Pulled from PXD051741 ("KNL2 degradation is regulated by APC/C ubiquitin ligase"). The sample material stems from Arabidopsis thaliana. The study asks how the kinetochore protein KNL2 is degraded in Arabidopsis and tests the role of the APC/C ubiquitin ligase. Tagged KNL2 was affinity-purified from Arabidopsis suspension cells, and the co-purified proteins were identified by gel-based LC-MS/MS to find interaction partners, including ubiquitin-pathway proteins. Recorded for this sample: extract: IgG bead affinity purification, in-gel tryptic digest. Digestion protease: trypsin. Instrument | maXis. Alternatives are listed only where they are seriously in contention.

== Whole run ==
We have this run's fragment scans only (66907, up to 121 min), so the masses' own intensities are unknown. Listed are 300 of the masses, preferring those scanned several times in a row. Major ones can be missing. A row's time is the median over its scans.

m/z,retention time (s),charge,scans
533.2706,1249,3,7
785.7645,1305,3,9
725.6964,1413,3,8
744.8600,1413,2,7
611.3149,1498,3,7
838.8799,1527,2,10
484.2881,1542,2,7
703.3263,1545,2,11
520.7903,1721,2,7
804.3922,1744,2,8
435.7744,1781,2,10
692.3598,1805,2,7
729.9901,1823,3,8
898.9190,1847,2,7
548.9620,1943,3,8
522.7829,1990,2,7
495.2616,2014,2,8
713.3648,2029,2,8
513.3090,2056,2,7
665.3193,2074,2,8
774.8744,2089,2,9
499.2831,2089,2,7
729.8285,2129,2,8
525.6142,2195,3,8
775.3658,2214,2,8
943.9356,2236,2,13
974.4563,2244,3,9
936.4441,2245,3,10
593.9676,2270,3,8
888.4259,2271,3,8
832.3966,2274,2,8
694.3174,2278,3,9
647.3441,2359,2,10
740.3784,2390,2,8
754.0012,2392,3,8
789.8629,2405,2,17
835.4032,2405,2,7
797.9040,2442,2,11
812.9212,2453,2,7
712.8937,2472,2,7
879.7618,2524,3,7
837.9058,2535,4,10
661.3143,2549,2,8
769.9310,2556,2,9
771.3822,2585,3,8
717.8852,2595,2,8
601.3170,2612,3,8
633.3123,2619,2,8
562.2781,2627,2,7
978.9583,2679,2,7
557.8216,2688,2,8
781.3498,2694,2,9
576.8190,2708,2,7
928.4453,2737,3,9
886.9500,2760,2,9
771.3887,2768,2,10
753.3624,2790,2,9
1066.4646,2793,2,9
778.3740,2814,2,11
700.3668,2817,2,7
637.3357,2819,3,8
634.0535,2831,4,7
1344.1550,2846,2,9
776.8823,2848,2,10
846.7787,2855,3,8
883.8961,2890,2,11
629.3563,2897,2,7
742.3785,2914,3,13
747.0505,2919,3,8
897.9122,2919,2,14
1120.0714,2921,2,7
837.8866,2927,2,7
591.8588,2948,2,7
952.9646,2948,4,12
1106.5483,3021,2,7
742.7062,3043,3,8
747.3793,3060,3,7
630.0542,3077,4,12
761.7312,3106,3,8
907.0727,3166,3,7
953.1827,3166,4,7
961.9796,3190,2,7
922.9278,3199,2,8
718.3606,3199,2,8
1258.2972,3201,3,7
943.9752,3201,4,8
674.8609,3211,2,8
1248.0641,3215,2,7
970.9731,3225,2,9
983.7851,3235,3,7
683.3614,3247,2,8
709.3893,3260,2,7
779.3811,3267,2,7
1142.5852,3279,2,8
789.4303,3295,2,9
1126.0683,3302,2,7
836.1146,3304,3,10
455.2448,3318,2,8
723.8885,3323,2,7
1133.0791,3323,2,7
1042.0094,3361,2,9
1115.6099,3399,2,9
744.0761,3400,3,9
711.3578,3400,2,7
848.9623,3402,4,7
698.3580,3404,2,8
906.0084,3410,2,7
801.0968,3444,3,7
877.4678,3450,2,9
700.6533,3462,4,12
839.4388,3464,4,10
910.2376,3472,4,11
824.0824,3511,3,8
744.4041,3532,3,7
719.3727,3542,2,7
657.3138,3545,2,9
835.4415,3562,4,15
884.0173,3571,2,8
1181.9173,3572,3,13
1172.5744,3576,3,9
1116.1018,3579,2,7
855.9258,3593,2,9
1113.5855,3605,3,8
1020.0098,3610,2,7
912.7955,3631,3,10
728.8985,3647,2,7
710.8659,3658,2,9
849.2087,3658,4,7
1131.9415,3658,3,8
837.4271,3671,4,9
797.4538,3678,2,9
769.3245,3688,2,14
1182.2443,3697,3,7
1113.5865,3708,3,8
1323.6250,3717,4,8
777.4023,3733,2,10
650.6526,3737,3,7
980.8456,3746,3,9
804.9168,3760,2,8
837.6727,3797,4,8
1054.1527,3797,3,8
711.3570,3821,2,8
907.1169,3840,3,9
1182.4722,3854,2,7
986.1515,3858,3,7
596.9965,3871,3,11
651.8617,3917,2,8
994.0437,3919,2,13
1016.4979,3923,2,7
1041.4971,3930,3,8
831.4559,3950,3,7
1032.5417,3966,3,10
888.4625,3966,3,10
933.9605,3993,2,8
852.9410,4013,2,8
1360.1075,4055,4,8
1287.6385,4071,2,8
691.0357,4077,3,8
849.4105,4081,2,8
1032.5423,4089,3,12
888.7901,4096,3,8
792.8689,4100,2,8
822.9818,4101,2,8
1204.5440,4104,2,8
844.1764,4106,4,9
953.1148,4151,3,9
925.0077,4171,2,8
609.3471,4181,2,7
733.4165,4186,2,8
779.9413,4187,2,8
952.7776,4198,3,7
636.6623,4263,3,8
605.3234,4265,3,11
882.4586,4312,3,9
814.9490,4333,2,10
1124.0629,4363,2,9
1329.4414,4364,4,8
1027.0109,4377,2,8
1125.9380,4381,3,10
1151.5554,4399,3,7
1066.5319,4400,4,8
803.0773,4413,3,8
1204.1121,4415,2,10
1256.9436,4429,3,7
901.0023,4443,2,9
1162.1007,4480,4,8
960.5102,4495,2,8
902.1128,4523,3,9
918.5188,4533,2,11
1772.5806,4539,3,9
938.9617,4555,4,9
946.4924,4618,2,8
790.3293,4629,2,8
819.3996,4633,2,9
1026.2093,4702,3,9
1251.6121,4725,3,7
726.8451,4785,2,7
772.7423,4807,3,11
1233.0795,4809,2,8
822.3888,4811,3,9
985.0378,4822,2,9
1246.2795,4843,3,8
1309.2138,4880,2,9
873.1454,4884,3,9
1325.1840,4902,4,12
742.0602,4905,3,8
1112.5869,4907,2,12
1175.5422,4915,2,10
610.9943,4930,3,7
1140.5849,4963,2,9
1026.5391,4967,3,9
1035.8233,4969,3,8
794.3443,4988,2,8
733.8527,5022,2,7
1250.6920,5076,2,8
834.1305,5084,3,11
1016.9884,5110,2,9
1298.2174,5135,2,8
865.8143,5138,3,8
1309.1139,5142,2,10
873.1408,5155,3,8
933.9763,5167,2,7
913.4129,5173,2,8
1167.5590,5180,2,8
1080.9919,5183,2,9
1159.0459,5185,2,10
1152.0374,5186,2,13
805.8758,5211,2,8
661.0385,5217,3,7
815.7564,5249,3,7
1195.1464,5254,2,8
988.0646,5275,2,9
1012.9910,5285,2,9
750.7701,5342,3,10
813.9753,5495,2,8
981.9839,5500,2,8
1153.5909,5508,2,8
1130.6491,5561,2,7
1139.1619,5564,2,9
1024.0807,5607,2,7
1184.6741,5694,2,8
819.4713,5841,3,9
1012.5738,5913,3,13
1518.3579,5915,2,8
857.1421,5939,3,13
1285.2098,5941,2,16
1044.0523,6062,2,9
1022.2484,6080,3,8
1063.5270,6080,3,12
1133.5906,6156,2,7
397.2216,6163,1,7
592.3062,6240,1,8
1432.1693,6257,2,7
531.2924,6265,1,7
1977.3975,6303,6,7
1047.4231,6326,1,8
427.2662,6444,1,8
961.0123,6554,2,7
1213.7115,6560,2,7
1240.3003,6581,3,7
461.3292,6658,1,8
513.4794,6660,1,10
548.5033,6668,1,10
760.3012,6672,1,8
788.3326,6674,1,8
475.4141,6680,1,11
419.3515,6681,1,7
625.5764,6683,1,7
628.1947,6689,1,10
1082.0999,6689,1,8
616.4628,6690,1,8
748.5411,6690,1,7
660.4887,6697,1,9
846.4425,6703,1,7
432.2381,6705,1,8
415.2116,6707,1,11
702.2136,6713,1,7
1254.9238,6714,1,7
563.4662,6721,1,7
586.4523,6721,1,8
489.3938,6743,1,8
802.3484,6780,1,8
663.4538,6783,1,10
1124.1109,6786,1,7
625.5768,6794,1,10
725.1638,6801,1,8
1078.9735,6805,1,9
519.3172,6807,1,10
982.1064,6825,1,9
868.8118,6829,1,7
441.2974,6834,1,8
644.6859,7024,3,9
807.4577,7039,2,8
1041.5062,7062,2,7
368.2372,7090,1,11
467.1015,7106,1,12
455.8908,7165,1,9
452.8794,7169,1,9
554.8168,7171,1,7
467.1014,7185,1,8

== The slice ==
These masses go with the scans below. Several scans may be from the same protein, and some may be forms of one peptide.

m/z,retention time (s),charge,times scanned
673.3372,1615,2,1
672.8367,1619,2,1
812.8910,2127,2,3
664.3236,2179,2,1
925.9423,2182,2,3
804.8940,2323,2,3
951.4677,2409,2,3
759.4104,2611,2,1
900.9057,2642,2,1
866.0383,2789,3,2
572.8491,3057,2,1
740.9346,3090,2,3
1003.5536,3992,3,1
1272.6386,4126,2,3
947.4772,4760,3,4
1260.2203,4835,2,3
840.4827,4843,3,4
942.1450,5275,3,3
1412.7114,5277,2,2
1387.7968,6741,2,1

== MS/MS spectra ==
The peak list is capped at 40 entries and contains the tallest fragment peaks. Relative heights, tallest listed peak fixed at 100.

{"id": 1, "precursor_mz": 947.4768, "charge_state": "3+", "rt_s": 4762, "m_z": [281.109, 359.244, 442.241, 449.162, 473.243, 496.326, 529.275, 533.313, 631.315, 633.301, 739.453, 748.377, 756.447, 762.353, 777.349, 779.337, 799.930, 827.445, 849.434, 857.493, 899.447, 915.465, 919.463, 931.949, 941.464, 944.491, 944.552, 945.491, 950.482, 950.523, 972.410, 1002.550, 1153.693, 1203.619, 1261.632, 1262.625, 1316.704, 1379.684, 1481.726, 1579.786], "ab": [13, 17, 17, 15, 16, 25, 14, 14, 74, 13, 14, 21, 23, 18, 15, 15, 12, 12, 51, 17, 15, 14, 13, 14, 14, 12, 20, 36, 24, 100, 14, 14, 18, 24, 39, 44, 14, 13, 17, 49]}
Possible peptides:
  SILESILTEAM[Oxidation]FEVPDSITEGSQSIK (60%)
  other (40%)
From: CLP protease regulatory subunit CLPX2, mitochondrial (CLPX2, F4K7F6), if the peptide is right
Peak assignments:
y9-NH3 2+: 473.243
y12 2+: 631.315
y7: 748.377
b7: 756.447
y8: 849.434
b8: 857.493
prec-H2O 3+: 941.464
y9-H2O: 944.491
y9-NH3: 945.491
y12: 1261.632
y12 13C: 1262.625
b14: 1579.786

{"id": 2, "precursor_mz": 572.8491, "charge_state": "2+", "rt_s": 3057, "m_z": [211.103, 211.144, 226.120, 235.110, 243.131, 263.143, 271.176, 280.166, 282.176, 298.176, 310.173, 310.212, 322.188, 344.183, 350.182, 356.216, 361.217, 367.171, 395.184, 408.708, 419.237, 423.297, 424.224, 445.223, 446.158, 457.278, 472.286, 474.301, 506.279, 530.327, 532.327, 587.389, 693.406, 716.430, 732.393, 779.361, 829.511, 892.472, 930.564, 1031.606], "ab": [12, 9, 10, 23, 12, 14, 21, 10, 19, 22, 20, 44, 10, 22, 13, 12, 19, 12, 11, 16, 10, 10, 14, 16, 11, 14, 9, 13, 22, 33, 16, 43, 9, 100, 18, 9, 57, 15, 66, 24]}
Possible peptides:
  ITTLEILSVR (99%)
From: Plant intracellular Ras-group-related LRR protein 4 (PIRL4, Q9SVW8)
Peak assignments:
b3-H2O: 298.176
int TLE: 344.183
int LEI: 356.216
y3: 361.217
y4-NH3: 457.278
y4: 474.301
y5: 587.389
y6: 716.430
y7: 829.511
y8: 930.564
y9: 1031.606

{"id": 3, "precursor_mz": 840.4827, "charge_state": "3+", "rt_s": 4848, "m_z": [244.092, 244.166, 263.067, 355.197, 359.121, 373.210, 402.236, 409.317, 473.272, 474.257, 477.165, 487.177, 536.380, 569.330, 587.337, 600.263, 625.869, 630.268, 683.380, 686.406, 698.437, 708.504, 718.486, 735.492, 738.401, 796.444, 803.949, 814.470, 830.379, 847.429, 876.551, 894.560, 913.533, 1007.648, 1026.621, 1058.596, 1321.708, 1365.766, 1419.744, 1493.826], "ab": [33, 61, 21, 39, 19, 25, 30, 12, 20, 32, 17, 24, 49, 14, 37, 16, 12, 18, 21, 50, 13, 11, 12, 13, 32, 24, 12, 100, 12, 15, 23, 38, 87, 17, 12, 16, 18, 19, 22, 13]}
Possible peptides:
  LPILVSLSALNEDQLVQVLTEPK (99%)
From: CLP protease regulatory subunit CLPX2, mitochondrial (CLPX2, F4K7F6)
Peak assignments:
int NE: 244.092
y2: 244.166
y3-H2O: 355.197
int NED: 359.121
y3: 373.210
y4: 474.257
int NEDQ: 487.177
b5: 536.380
y5-H2O: 569.330
y5: 587.337
y6: 686.406
b7-H2O: 718.486
y7-H2O: 796.444
y7: 814.470
b9-H2O: 876.551
b9: 894.560
y8: 913.533
b10: 1007.648
y9: 1026.621
b13: 1365.766
b14: 1493.826
Likely co-fragmented peptide: DM[Oxidation]VDFMDLLLAPASK, 2+, precursor 841.41. Ions: y4 402.236, y5 473.272, b4 477.165, y10 1058.596

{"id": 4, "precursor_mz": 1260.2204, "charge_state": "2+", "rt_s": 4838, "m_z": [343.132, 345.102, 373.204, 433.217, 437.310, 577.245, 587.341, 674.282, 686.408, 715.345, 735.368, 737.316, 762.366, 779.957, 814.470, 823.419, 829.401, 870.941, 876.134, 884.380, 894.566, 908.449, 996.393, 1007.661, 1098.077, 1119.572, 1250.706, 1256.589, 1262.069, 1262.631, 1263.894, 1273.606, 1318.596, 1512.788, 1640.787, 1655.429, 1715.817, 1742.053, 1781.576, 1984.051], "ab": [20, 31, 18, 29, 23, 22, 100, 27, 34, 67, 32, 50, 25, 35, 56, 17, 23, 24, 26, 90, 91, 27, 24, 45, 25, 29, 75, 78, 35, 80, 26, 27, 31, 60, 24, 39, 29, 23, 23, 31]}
The same neutral mass as scan 3, in a different charge state and at about the same time. The peaks in common include that scan's b9, b10, y3, y5, y6 and y7.
Possible peptides:
  LPILVSLSALNEDQLVQVLTEPK (90%)
From: CLP protease regulatory subunit CLPX2, mitochondrial (CLPX2, F4K7F6)
Peak assignments:
y3: 373.204
b4: 437.310
y5: 587.341
y6: 686.408
y7: 814.470
b9: 894.566
b10: 1007.661
y13: 1512.788
y18: 1984.051

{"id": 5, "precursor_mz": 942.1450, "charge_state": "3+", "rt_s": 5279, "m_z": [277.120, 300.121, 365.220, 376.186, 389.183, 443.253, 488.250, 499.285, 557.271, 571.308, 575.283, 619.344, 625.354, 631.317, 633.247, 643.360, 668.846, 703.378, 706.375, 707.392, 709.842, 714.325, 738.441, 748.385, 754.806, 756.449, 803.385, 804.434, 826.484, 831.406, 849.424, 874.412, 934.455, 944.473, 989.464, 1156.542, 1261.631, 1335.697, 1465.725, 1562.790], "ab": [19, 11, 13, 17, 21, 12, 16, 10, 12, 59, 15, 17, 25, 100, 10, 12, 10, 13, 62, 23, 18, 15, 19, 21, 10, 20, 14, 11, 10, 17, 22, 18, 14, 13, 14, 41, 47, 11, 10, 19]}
Possible peptides:
  SILESILTEAMFEVPDSITEGSQSIK (90%)
From: CLP protease regulatory subunit CLPX2, mitochondrial (CLPX2, F4K7F6)
Peak assignments:
int PDS: 300.121
int FEV: 376.186
b4: 443.253
y6: 619.344
b6-H2O: 625.354
y12 2+: 631.317
b6: 643.360
b7-H2O: 738.441
y7: 748.385
b7: 756.449
y8-H2O: 831.406
y8: 849.424
y12: 1261.631
b12: 1335.697

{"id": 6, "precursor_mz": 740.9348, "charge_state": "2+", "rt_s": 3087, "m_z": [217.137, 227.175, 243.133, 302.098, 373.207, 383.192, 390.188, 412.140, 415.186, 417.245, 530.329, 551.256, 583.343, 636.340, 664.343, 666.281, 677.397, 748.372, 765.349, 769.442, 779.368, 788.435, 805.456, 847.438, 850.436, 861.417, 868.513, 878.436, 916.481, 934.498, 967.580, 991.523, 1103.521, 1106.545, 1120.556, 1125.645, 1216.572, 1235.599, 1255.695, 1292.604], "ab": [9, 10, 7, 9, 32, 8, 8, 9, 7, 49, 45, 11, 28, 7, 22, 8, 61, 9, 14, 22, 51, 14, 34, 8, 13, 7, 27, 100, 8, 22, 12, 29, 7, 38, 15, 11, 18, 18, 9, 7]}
Possible peptides:
  LLEGTVVSVPIPEK (99%)
From: CLP protease regulatory subunit CLPX2, mitochondrial (CLPX2, F4K7F6)
Peak assignments:
b2: 227.175
y3: 373.207
y5: 583.343
y7: 769.442
y8: 868.513
y9: 967.580
y11: 1125.645

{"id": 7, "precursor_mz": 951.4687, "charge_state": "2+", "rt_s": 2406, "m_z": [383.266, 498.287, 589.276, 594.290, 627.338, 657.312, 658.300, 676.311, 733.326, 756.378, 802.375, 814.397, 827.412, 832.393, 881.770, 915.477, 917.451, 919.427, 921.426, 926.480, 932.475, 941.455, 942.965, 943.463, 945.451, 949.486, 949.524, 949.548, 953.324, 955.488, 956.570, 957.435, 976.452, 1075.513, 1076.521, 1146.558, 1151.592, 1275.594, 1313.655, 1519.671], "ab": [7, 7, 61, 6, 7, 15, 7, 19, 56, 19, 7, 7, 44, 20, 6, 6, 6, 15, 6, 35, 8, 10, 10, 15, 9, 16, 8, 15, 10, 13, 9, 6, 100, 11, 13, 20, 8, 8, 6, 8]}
Possible peptides:
  AVLVDEEAVGSVGSPGC[Carbamidomethyl]GAK (99%)
From: CLP protease regulatory subunit CLPX2, mitochondrial (CLPX2, F4K7F6)
Peak assignments:
b4: 383.266
b5: 498.287
y6: 589.276
b6: 627.338
y7-H2O: 658.300
y7: 676.311
y8: 733.326
b7: 756.378
y9-H2O: 814.397
b8: 827.412
y9: 832.393
y10: 919.427
b9: 926.480
prec-NH3 2+: 942.965
prec-NH3 2+ 13C: 943.463
y11: 976.452
y12: 1075.513
y12 13C: 1076.521
y13: 1146.558
b12-H2O: 1151.592
y14: 1275.594
b14: 1313.655
y16: 1519.671

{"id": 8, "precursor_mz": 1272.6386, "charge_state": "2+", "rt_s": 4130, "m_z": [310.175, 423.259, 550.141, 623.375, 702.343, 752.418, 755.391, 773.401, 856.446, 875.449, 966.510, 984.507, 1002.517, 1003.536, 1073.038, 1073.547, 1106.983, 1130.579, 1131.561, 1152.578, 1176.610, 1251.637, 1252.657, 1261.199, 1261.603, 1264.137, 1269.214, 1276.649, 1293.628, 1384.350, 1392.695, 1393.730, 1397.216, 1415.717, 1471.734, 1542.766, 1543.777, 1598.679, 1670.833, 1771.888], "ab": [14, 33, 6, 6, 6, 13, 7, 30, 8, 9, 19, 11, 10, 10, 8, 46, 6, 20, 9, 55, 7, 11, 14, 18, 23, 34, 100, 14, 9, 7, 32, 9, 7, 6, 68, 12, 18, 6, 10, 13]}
Possible peptides:
  AIADATSLTQASYVGEDVESILYK (90%)
From: CLP protease regulatory subunit CLPX2, mitochondrial (CLPX2, F4K7F6)
Peak assignments:
y2: 310.175
y3: 423.259
y5: 623.375
y6: 752.418
y8: 966.510
y10: 1152.578
y11: 1251.637
b13: 1293.628
b14: 1392.695

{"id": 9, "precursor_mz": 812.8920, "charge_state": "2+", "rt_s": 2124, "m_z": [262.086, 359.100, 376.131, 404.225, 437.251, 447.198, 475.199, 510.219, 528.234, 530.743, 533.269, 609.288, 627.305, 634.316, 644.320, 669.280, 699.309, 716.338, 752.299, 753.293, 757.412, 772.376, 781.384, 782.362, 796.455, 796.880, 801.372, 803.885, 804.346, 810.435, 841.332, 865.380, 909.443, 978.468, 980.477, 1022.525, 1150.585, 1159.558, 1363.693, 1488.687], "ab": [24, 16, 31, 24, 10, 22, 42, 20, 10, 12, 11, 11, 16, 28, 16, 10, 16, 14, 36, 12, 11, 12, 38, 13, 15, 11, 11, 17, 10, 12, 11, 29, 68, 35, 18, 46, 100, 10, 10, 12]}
Possible peptides:
  M[Oxidation]NNVQLQFTEGATR (99%)
From: CLP protease regulatory subunit CLPX2, mitochondrial (CLPX2, F4K7F6)
Peak assignments:
b2: 262.086
b3-NH3: 359.100
b3: 376.131
y4: 404.225
b4: 475.199
y5: 533.269
y6: 634.316
b6-NH3: 699.309
b6: 716.338
y7: 781.384
prec-H2O 2+: 803.885
y8: 909.443
y9: 1022.525
y10: 1150.585
y12: 1363.693

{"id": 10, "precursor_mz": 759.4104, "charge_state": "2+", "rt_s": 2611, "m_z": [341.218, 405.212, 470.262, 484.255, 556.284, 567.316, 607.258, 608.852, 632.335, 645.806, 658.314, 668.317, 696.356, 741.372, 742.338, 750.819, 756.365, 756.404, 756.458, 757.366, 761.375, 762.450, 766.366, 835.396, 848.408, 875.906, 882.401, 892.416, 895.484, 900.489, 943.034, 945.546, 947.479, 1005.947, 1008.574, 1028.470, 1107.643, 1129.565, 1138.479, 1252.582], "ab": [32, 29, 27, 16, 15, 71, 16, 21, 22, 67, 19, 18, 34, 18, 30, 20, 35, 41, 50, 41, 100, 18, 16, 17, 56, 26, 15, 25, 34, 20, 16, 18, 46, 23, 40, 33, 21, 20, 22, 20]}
Possible peptides:
  GLITSVVSETTPASR (90%)
From: Protein IQ-DOMAIN 32 (IQD32, Q9FXI5)
Peak assignments:
y6: 632.335
y7: 761.375
y8: 848.408
y9: 947.479

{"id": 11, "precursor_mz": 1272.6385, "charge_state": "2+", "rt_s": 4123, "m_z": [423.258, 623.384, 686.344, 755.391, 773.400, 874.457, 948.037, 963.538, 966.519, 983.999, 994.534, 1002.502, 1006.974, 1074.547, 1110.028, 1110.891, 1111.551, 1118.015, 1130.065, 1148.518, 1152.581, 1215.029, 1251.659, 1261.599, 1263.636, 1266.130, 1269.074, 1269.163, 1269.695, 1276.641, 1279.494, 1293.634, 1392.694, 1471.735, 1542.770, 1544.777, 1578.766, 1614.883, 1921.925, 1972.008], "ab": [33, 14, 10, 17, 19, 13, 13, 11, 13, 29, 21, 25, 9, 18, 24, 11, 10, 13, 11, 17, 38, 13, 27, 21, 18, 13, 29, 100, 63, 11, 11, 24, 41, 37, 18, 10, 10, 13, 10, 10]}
The same precursor as scan 8 and at about the same time. The peaks in common include that scan's b13, b14, y3, y5, y8, y10 and y11.
Possible peptides:
  AIADATSLTQASYVGEDVESILYK (60%)
  other (40%)
From: CLP protease regulatory subunit CLPX2, mitochondrial (CLPX2, F4K7F6), if the peptide is right
Peak assignments:
y3: 423.258
y5: 623.384
y8: 966.519
y10: 1152.581
y11: 1251.659
prec-H2O 2+: 1263.636
b13: 1293.634
b14: 1392.694
b16: 1578.766
b19: 1921.925

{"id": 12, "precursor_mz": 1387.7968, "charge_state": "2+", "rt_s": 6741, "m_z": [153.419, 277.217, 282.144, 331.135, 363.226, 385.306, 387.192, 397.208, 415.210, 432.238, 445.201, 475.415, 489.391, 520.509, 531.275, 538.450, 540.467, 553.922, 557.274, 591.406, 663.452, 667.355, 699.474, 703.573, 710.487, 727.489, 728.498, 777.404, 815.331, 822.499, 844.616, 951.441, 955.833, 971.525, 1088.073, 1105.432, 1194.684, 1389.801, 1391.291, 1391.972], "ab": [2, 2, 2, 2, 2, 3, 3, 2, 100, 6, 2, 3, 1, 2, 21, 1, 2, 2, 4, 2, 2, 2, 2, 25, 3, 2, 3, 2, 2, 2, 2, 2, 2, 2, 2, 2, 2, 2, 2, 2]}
Possible peptides: no peptide assigned

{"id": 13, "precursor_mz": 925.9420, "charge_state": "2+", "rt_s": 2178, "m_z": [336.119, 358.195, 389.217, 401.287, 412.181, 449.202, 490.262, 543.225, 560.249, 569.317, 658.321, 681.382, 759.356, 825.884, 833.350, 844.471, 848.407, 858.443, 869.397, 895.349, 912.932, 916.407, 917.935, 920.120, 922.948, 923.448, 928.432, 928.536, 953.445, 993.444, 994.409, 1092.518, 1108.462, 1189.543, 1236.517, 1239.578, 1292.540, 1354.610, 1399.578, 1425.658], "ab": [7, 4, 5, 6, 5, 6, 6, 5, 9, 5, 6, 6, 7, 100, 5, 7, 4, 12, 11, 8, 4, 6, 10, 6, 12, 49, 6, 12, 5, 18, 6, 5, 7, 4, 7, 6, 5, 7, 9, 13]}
Possible peptides:
  ISPQADFVNSDSTVENK (90%)
From: Protein IQ-DOMAIN 32 (IQD32, Q9FXI5)
Peak assignments:
int PQAD: 412.181
int PQADFV: 658.321
b7: 759.356
y15 2+: 825.884
b8: 858.443
y16 2+: 869.397
y9: 993.444
y10: 1092.518
y11: 1239.578
y12: 1354.610
y13: 1425.658

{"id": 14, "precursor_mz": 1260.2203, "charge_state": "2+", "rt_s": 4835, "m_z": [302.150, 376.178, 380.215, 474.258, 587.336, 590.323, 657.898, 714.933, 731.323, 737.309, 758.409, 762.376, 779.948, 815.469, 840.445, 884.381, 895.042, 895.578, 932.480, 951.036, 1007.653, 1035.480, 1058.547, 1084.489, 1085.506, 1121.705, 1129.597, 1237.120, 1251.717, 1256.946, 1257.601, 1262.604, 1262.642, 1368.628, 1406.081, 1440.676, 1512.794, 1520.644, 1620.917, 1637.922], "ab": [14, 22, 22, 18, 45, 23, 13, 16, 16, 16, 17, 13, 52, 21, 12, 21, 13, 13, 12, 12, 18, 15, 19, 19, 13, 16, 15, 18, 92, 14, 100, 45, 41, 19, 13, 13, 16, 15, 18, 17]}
The same precursor as scan 4 and at about the same time. The peaks in common include that scan's b10, y5 and y13.
Possible peptides:
  LPILVSLSALNEDQLVQVLTEPK (60%)
  other (40%)
From: CLP protease regulatory subunit CLPX2, mitochondrial (CLPX2, F4K7F6), if the peptide is right
Peak assignments:
y4: 474.258
y5: 587.336
y15-NH3 2+: 840.445
b10: 1007.653
b11: 1121.705
prec-NH3 2+: 1251.717
y13: 1512.794

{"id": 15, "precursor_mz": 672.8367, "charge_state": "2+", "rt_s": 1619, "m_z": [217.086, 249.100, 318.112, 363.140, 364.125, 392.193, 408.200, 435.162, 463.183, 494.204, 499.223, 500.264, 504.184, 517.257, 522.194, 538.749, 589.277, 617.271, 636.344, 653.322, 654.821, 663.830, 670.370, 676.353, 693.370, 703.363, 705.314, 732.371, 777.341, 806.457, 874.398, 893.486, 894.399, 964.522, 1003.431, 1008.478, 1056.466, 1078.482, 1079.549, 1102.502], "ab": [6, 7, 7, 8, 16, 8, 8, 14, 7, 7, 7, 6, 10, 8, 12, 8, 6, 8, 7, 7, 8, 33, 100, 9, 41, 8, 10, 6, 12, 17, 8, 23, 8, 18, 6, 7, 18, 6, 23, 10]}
Possible peptides:
  QHDASIGFGASVR (99%)
From: CLP protease regulatory subunit CLPX2, mitochondrial (CLPX2, F4K7F6)
Peak assignments:
b2-NH3: 249.100
b3-H2O: 363.140
b3-NH3: 364.125
b4-NH3: 435.162
b5-NH3: 522.194
y6: 636.344
prec-H2O 2+: 663.830
y7: 693.370
y8: 806.457
y9: 893.486
y10: 964.522
y11: 1079.549

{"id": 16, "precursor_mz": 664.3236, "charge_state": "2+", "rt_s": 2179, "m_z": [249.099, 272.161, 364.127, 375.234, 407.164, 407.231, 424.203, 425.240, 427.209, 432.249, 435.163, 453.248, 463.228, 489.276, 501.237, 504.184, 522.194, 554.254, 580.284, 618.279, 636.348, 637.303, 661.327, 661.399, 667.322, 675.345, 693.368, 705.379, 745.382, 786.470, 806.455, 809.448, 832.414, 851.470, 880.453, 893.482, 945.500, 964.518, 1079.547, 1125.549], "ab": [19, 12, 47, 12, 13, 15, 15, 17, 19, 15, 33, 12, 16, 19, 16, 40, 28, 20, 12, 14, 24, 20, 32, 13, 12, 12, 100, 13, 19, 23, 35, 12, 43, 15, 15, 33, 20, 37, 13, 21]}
Against scan 15, this peptide measures about 17.03 Da lighter. The peaks in common include scan 15's y6, y7, y8, y9, y10 and y11.
Possible peptides:
  [Gln->pyro-Glu]-QHDASIGFGASVR (99%)
From: CLP protease regulatory subunit CLPX2, mitochondrial (CLPX2, F4K7F6)
Peak assignments:
b2: 249.099
int ASI: 272.161
b3: 364.127
a4: 407.164
y4: 432.249
b4: 435.163
y5: 489.276
b5-H2O: 504.184
b5: 522.194
y6: 636.348
y7-H2O: 675.345
y7: 693.368
y8: 806.455
y9: 893.482
y10: 964.518
y11: 1079.547

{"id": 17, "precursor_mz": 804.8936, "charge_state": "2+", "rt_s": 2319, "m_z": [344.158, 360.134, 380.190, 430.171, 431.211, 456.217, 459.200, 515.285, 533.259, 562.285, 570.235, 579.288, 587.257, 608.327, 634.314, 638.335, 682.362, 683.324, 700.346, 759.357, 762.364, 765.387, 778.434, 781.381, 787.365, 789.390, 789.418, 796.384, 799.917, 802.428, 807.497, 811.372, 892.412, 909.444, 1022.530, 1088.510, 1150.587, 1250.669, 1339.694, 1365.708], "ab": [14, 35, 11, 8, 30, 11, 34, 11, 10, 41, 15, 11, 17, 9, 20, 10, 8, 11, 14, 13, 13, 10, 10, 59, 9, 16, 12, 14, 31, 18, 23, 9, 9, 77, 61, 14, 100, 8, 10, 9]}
Compared with scan 9, this peptide measures about 16.00 Da lighter. Recurring here: that scan's y5, y6, y7, y8, y9 and y10. Moved by the same mass: that scan's b3 to 360.134, b4 to 459.200, b6 to 700.346.
Possible peptides:
  MNNVQLQFTEGATR (99%)
From: CLP protease regulatory subunit CLPX2, mitochondrial (CLPX2, F4K7F6)
Peak assignments:
b3: 360.134
a4: 431.211
int NNVQ: 456.217
b4: 459.200
y5: 533.259
b5-NH3: 570.235
b5: 587.257
y6: 634.314
y12 2+: 682.362
b6-NH3: 683.324
b6: 700.346
y7: 781.381
prec-NH3 2+: 796.384
b7-NH3: 811.372
y8-NH3: 892.412
y8: 909.444
y9: 1022.530
y10: 1150.587

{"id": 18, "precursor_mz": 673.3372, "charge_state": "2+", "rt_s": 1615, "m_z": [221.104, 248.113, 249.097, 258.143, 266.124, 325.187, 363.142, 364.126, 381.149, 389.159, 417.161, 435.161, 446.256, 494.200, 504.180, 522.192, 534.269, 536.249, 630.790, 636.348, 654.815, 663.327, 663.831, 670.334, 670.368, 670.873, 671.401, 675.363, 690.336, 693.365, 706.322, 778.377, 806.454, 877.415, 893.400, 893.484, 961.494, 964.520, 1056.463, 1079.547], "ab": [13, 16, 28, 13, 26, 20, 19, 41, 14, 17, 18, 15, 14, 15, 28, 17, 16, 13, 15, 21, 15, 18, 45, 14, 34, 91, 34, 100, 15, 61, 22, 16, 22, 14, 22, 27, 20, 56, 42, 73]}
Possible peptides:
  QHDASIGFGASVR with an M+1 precursor (99%)
From: CLP protease regulatory subunit CLPX2, mitochondrial (CLPX2, F4K7F6)
Peak assignments:
b2-H2O: 248.113
b2-NH3: 249.097
int SIG: 258.143
b2: 266.124
b3-H2O: 363.142
b3-NH3: 364.126
b3: 381.149
b4-NH3: 435.161
b5-NH3: 522.192
b11 2+: 536.249
y6: 636.348
prec-H2O 2+: 663.831
y7-H2O: 675.363
y7: 693.365
y8: 806.454
y9: 893.484
y10: 964.520
y11: 1079.547

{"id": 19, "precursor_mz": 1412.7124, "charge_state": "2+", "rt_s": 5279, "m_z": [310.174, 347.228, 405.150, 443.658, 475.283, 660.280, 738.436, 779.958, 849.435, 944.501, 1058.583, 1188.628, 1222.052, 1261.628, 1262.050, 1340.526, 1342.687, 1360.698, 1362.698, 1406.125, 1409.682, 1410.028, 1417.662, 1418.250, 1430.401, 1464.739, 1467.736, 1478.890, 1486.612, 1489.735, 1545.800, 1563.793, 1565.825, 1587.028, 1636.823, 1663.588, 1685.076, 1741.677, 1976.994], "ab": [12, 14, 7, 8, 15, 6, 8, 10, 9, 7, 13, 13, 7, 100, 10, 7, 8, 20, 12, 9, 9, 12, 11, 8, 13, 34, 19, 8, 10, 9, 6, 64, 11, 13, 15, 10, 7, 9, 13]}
Possible peptides:
  SILESILTEAMFEVPDSITEGSQSIK (90%)
From: CLP protease regulatory subunit CLPX2, mitochondrial (CLPX2, F4K7F6)
Peak assignments:
y3: 347.228
y4: 475.283
b7-H2O: 738.436
y8: 849.435
y9-H2O: 944.501
b11: 1188.628
y12: 1261.628
y13-H2O: 1342.687
y13: 1360.698
b13: 1464.739
y14: 1489.735
b14-H2O: 1545.800
b14: 1563.793
y15: 1636.823

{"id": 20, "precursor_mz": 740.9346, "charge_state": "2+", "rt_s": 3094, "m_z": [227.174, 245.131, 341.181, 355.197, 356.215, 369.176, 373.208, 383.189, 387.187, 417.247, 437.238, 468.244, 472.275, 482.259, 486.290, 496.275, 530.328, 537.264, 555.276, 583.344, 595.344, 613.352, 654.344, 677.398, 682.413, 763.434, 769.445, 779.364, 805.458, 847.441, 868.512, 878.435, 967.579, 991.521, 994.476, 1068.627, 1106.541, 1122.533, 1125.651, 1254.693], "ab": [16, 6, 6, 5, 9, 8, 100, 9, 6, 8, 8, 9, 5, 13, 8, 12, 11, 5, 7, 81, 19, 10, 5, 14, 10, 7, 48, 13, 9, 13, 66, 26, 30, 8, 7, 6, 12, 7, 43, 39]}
The same precursor as scan 6 and at about the same time. The peaks in common include that scan's b2, y3, y5, y7, y8, y9 and y11.
Possible peptides:
  LLEGTVVSVPIPEK (99%)
From: CLP protease regulatory subunit CLPX2, mitochondrial (CLPX2, F4K7F6)
Peak assignments:
b2: 227.174
y3-H2O: 355.197
b3: 356.215
y3: 373.208
int EGTV: 387.187
int PIPE: 437.238
y4: 486.290
b5-H2O: 496.275
y5: 583.344
b6-H2O: 595.344
b6: 613.352
y6: 682.413
y7: 769.445
y8: 868.512
y9: 967.579
y10: 1068.627
y11: 1125.651
y12: 1254.693

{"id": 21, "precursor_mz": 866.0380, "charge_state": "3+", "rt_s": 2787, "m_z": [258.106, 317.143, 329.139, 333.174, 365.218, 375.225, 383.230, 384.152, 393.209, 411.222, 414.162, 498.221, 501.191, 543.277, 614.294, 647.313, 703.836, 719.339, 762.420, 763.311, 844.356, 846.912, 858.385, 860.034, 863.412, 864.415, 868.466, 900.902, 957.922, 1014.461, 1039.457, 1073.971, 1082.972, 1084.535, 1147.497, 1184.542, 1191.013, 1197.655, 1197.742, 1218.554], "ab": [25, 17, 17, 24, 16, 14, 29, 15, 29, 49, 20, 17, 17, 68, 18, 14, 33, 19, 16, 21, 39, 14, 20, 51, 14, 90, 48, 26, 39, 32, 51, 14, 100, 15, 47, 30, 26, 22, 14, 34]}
Possible peptides:
  GSASESYNIDMEDDNIDHVELDK (90%)
From: CLP protease regulatory subunit CLPX2, mitochondrial (CLPX2, F4K7F6)
Peak assignments:
y3: 375.225
b5-H2O: 414.162
b6-H2O: 501.191
y14 2+: 844.356
prec-H2O 3+: 860.034
y15 2+: 900.902
y16 2+: 957.922
y17 2+: 1039.457
y18-H2O 2+: 1073.971
y18 2+: 1082.972
y19 2+: 1147.497
y20 2+: 1191.013

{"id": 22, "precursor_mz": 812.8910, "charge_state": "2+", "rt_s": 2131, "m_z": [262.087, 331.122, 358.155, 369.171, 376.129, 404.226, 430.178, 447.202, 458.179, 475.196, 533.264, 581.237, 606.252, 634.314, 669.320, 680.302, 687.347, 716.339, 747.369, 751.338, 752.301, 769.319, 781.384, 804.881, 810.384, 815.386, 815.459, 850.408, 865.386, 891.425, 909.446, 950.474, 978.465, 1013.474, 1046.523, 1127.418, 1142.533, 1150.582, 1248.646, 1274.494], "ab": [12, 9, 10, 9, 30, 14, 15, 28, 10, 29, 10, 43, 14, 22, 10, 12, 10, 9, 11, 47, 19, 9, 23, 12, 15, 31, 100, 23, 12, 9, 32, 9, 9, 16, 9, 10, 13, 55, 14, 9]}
Same precursor as scan 9 and at about the same time. Recurring here: scan 9's b4, b6, y4, y5, y6, y7, y8 and y10.
Possible peptides:
  M[Oxidation]NNVQLQFTEGATR (99%)
From: CLP protease regulatory subunit CLPX2, mitochondrial (CLPX2, F4K7F6)
Peak assignments:
b2: 262.087
b3: 376.129
y4: 404.226
a4: 447.202
b4-NH3: 458.179
b4: 475.196
y5: 533.264
y6: 634.314
b6: 716.339
y7: 781.384
y8-H2O: 891.425
y8: 909.446
y10: 1150.582

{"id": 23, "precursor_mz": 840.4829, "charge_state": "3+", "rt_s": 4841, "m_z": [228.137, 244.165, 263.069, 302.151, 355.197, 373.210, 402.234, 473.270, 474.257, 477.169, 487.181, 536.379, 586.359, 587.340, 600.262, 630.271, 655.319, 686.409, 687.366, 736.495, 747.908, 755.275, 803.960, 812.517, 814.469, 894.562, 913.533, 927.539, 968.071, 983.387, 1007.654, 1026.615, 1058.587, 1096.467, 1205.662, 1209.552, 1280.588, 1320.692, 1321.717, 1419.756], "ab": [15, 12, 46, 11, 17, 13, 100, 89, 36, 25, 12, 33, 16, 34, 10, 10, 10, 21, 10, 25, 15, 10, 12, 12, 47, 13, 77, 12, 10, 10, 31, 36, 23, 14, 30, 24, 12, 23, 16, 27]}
The same precursor as scan 3 and at about the same time. Shared peaks include scan 3's y2, y3, y4, y5, y6, y7, y8 and y9.
Possible peptides:
  LPILVSLSALNEDQLVQVLTEPK (99%)
From: CLP protease regulatory subunit CLPX2, mitochondrial (CLPX2, F4K7F6)
Peak assignments:
y2: 244.165
y3-H2O: 355.197
y3: 373.210
y4: 474.257
int NEDQ: 487.181
b5: 536.379
y5: 587.340
y6: 686.409
b7: 736.495
y7: 814.469
b9: 894.562
y8: 913.533
b10: 1007.654
y9: 1026.615
Likely co-fragmented peptide: DM[Oxidation]VDFMDLLLAPASK, 2+, precursor 841.41. Ions: b2 263.069, y4 402.234, y5 473.270, y6 586.359, b6 755.275, b8 983.387, y10 1058.587, b9 1096.467, y11 1205.662, b10 1209.552, b11 1280.588, y12 1320.692, y13 1419.756

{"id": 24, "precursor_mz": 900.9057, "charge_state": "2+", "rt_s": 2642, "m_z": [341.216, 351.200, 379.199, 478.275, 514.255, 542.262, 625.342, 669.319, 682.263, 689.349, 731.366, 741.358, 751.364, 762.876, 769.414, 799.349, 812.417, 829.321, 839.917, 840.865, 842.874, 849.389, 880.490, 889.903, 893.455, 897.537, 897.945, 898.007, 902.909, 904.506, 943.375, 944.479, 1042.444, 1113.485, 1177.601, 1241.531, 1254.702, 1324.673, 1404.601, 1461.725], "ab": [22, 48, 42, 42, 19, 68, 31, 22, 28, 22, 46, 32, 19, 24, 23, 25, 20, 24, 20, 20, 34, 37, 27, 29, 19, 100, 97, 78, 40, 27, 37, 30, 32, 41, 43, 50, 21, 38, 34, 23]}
Possible peptides:
  EPGIYQAVNFC[Carbamidomethyl]SQC[Carbamidomethyl]K (99%)
From: CLP protease regulatory subunit CLPX2, mitochondrial (CLPX2, F4K7F6)
Peak assignments:
b4-H2O: 379.199
b5-H2O: 542.262
y5: 682.263
b7-H2O: 741.358
y7: 943.375
y8: 1042.444
y9: 1113.485
y10: 1241.531
y11: 1404.601

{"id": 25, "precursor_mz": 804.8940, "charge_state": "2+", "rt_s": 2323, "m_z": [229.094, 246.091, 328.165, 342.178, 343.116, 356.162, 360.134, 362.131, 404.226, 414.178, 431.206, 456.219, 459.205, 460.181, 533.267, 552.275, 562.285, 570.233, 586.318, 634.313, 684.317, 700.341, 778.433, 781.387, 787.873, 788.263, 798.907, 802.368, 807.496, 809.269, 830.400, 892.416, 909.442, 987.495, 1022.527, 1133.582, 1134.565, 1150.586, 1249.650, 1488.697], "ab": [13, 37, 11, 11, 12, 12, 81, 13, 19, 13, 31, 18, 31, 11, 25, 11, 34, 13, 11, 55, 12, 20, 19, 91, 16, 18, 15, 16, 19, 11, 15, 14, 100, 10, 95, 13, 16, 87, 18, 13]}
Same precursor as scan 17 and at about the same time. Recurring here: scan 17's b4, b6, y5, y6, y7, y8, y9 and y10.
Possible peptides:
  MNNVQLQFTEGATR (99%)
From: CLP protease regulatory subunit CLPX2, mitochondrial (CLPX2, F4K7F6)
Peak assignments:
int NN: 229.094
b2: 246.091
int NNV: 328.165
int NVQ: 342.178
b3: 360.134
y4: 404.226
a4: 431.206
int NNVQ: 456.219
b4: 459.205
y5: 533.267
b5-NH3: 570.233
y6: 634.313
b6: 700.341
y7: 781.387
y8-NH3: 892.416
y8: 909.442
y9: 1022.527
y10: 1150.586
y11: 1249.650

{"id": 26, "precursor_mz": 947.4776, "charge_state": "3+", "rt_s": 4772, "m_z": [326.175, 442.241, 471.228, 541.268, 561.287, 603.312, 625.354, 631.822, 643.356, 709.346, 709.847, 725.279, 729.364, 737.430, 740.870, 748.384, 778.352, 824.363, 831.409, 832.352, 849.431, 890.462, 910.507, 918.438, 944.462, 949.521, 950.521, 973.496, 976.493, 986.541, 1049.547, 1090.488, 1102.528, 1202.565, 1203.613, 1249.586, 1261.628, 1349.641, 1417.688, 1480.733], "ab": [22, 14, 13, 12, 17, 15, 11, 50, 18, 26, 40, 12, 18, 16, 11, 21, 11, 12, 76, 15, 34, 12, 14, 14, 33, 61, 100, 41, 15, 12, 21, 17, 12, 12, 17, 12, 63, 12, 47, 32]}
Against scan 5, this peptide measures about 16.00 Da heavier. Recurring here: scan 5's y7, y8 and y12.
Possible peptides:
  SILESILTEAM[Oxidation]FEVPDSITEGSQSIK (90%)
From: CLP protease regulatory subunit CLPX2, mitochondrial (CLPX2, F4K7F6)
Peak assignments:
b6-H2O: 625.354
y7: 748.384
y8: 849.431
b9: 986.541
y10: 1049.547
y12: 1261.628
b13: 1480.733

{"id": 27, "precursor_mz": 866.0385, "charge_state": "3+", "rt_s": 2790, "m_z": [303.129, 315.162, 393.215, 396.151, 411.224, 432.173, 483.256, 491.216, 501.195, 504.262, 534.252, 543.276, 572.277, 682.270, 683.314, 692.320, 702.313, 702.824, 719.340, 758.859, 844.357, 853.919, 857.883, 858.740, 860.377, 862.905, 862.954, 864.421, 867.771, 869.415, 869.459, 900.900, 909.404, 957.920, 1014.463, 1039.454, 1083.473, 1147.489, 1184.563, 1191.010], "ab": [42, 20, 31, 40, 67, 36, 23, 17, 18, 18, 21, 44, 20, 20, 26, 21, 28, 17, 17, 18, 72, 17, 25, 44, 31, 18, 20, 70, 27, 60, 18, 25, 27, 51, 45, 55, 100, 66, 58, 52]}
The same precursor as scan 21 and at about the same time. Recurring here: scan 21's y14 2+, y15 2+, y16 2+, y17 2+, y19 2+ and y20 2+.
Possible peptides:
  GSASESYNIDMEDDNIDHVELDK (90%)
From: CLP protease regulatory subunit CLPX2, mitochondrial (CLPX2, F4K7F6)
Peak assignments:
b4: 303.129
b5: 432.173
b6-H2O: 501.195
y4: 504.262
b7: 682.270
y14 2+: 844.357
y15 2+: 900.900
b9: 909.404
y16 2+: 957.920
y17 2+: 1039.454
y19 2+: 1147.489
y20 2+: 1191.010

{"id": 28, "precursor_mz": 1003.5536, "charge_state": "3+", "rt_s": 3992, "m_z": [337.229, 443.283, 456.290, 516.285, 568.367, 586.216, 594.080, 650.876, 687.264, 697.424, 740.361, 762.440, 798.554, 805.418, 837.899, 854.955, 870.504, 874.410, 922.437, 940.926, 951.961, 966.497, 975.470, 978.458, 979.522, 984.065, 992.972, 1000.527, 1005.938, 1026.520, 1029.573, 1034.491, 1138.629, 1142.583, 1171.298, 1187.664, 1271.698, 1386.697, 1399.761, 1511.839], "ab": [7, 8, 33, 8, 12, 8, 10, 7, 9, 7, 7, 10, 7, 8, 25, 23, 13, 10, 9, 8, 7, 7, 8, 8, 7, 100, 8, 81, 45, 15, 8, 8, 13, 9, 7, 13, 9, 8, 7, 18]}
Possible peptides:
  LSSLTSLDLSENHIVVLPNTIGGLSSLTK (60%)
  other (40%)
From: Plant intracellular Ras-group-related LRR protein 4 (PIRL4, Q9SVW8), if the peptide is right
Peak assignments:
y13 2+: 650.876
y8: 762.440
b15 2+: 805.418
b16 2+: 854.955
y12: 1187.664

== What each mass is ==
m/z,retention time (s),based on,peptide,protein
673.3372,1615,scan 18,QHDASIGFGASVR with an M+1 precursor,CLPX2
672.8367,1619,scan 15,QHDASIGFGASVR,CLPX2
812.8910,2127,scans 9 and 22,M[Oxidation]NNVQLQFTEGATR,CLPX2
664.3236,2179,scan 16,[Gln->pyro-Glu]-QHDASIGFGASVR,CLPX2
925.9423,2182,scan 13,ISPQADFVNSDSTVENK,IQD32
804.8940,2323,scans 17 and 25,MNNVQLQFTEGATR,CLPX2
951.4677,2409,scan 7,AVLVDEEAVGSVGSPGC[Carbamidomethyl]GAK,CLPX2
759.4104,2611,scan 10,GLITSVVSETTPASR,IQD32
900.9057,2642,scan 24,EPGIYQAVNFC[Carbamidomethyl]SQC[Carbamidomethyl]K,CLPX2
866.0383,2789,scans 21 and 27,GSASESYNIDMEDDNIDHVELDK,CLPX2
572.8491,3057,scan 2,ITTLEILSVR,PIRL4
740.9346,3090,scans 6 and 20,LLEGTVVSVPIPEK,CLPX2
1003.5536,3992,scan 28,LSSLTSLDLSENHIVVLPNTIGGLSSLTK (uncertain),"PIRL4, if the peptide is right"
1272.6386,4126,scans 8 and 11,AIADATSLTQASYVGEDVESILYK,CLPX2
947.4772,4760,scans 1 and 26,SILESILTEAM[Oxidation]FEVPDSITEGSQSIK,CLPX2
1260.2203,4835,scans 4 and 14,LPILVSLSALNEDQLVQVLTEPK,CLPX2
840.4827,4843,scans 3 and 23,LPILVSLSALNEDQLVQVLTEPK,CLPX2
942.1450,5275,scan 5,SILESILTEAMFEVPDSITEGSQSIK,CLPX2
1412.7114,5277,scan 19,SILESILTEAMFEVPDSITEGSQSIK,CLPX2
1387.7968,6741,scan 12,no label,-

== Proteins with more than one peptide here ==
- Scans 3, 4, 5, 6, 7, 8, 9, 15, 16, 17, 18, 19, 20, 21, 22, 23, 24, 25, 26 and 27: 9 peptides of CLP protease regulatory subunit CLPX2, mitochondrial (CLPX2, F4K7F6). These scans cover residues 105-119, 240-262, 291-314, 364-377, 414-426, 465-487, 500-513 and 531-576 of its 608 residues. Scans 1, 11 and 14 may belong here too.
- Scans 10 and 13: 2 peptides of Protein IQ-DOMAIN 32 (IQD32, Q9FXI5). These scans cover residues 52-66 and 368-384 of its 794 residues.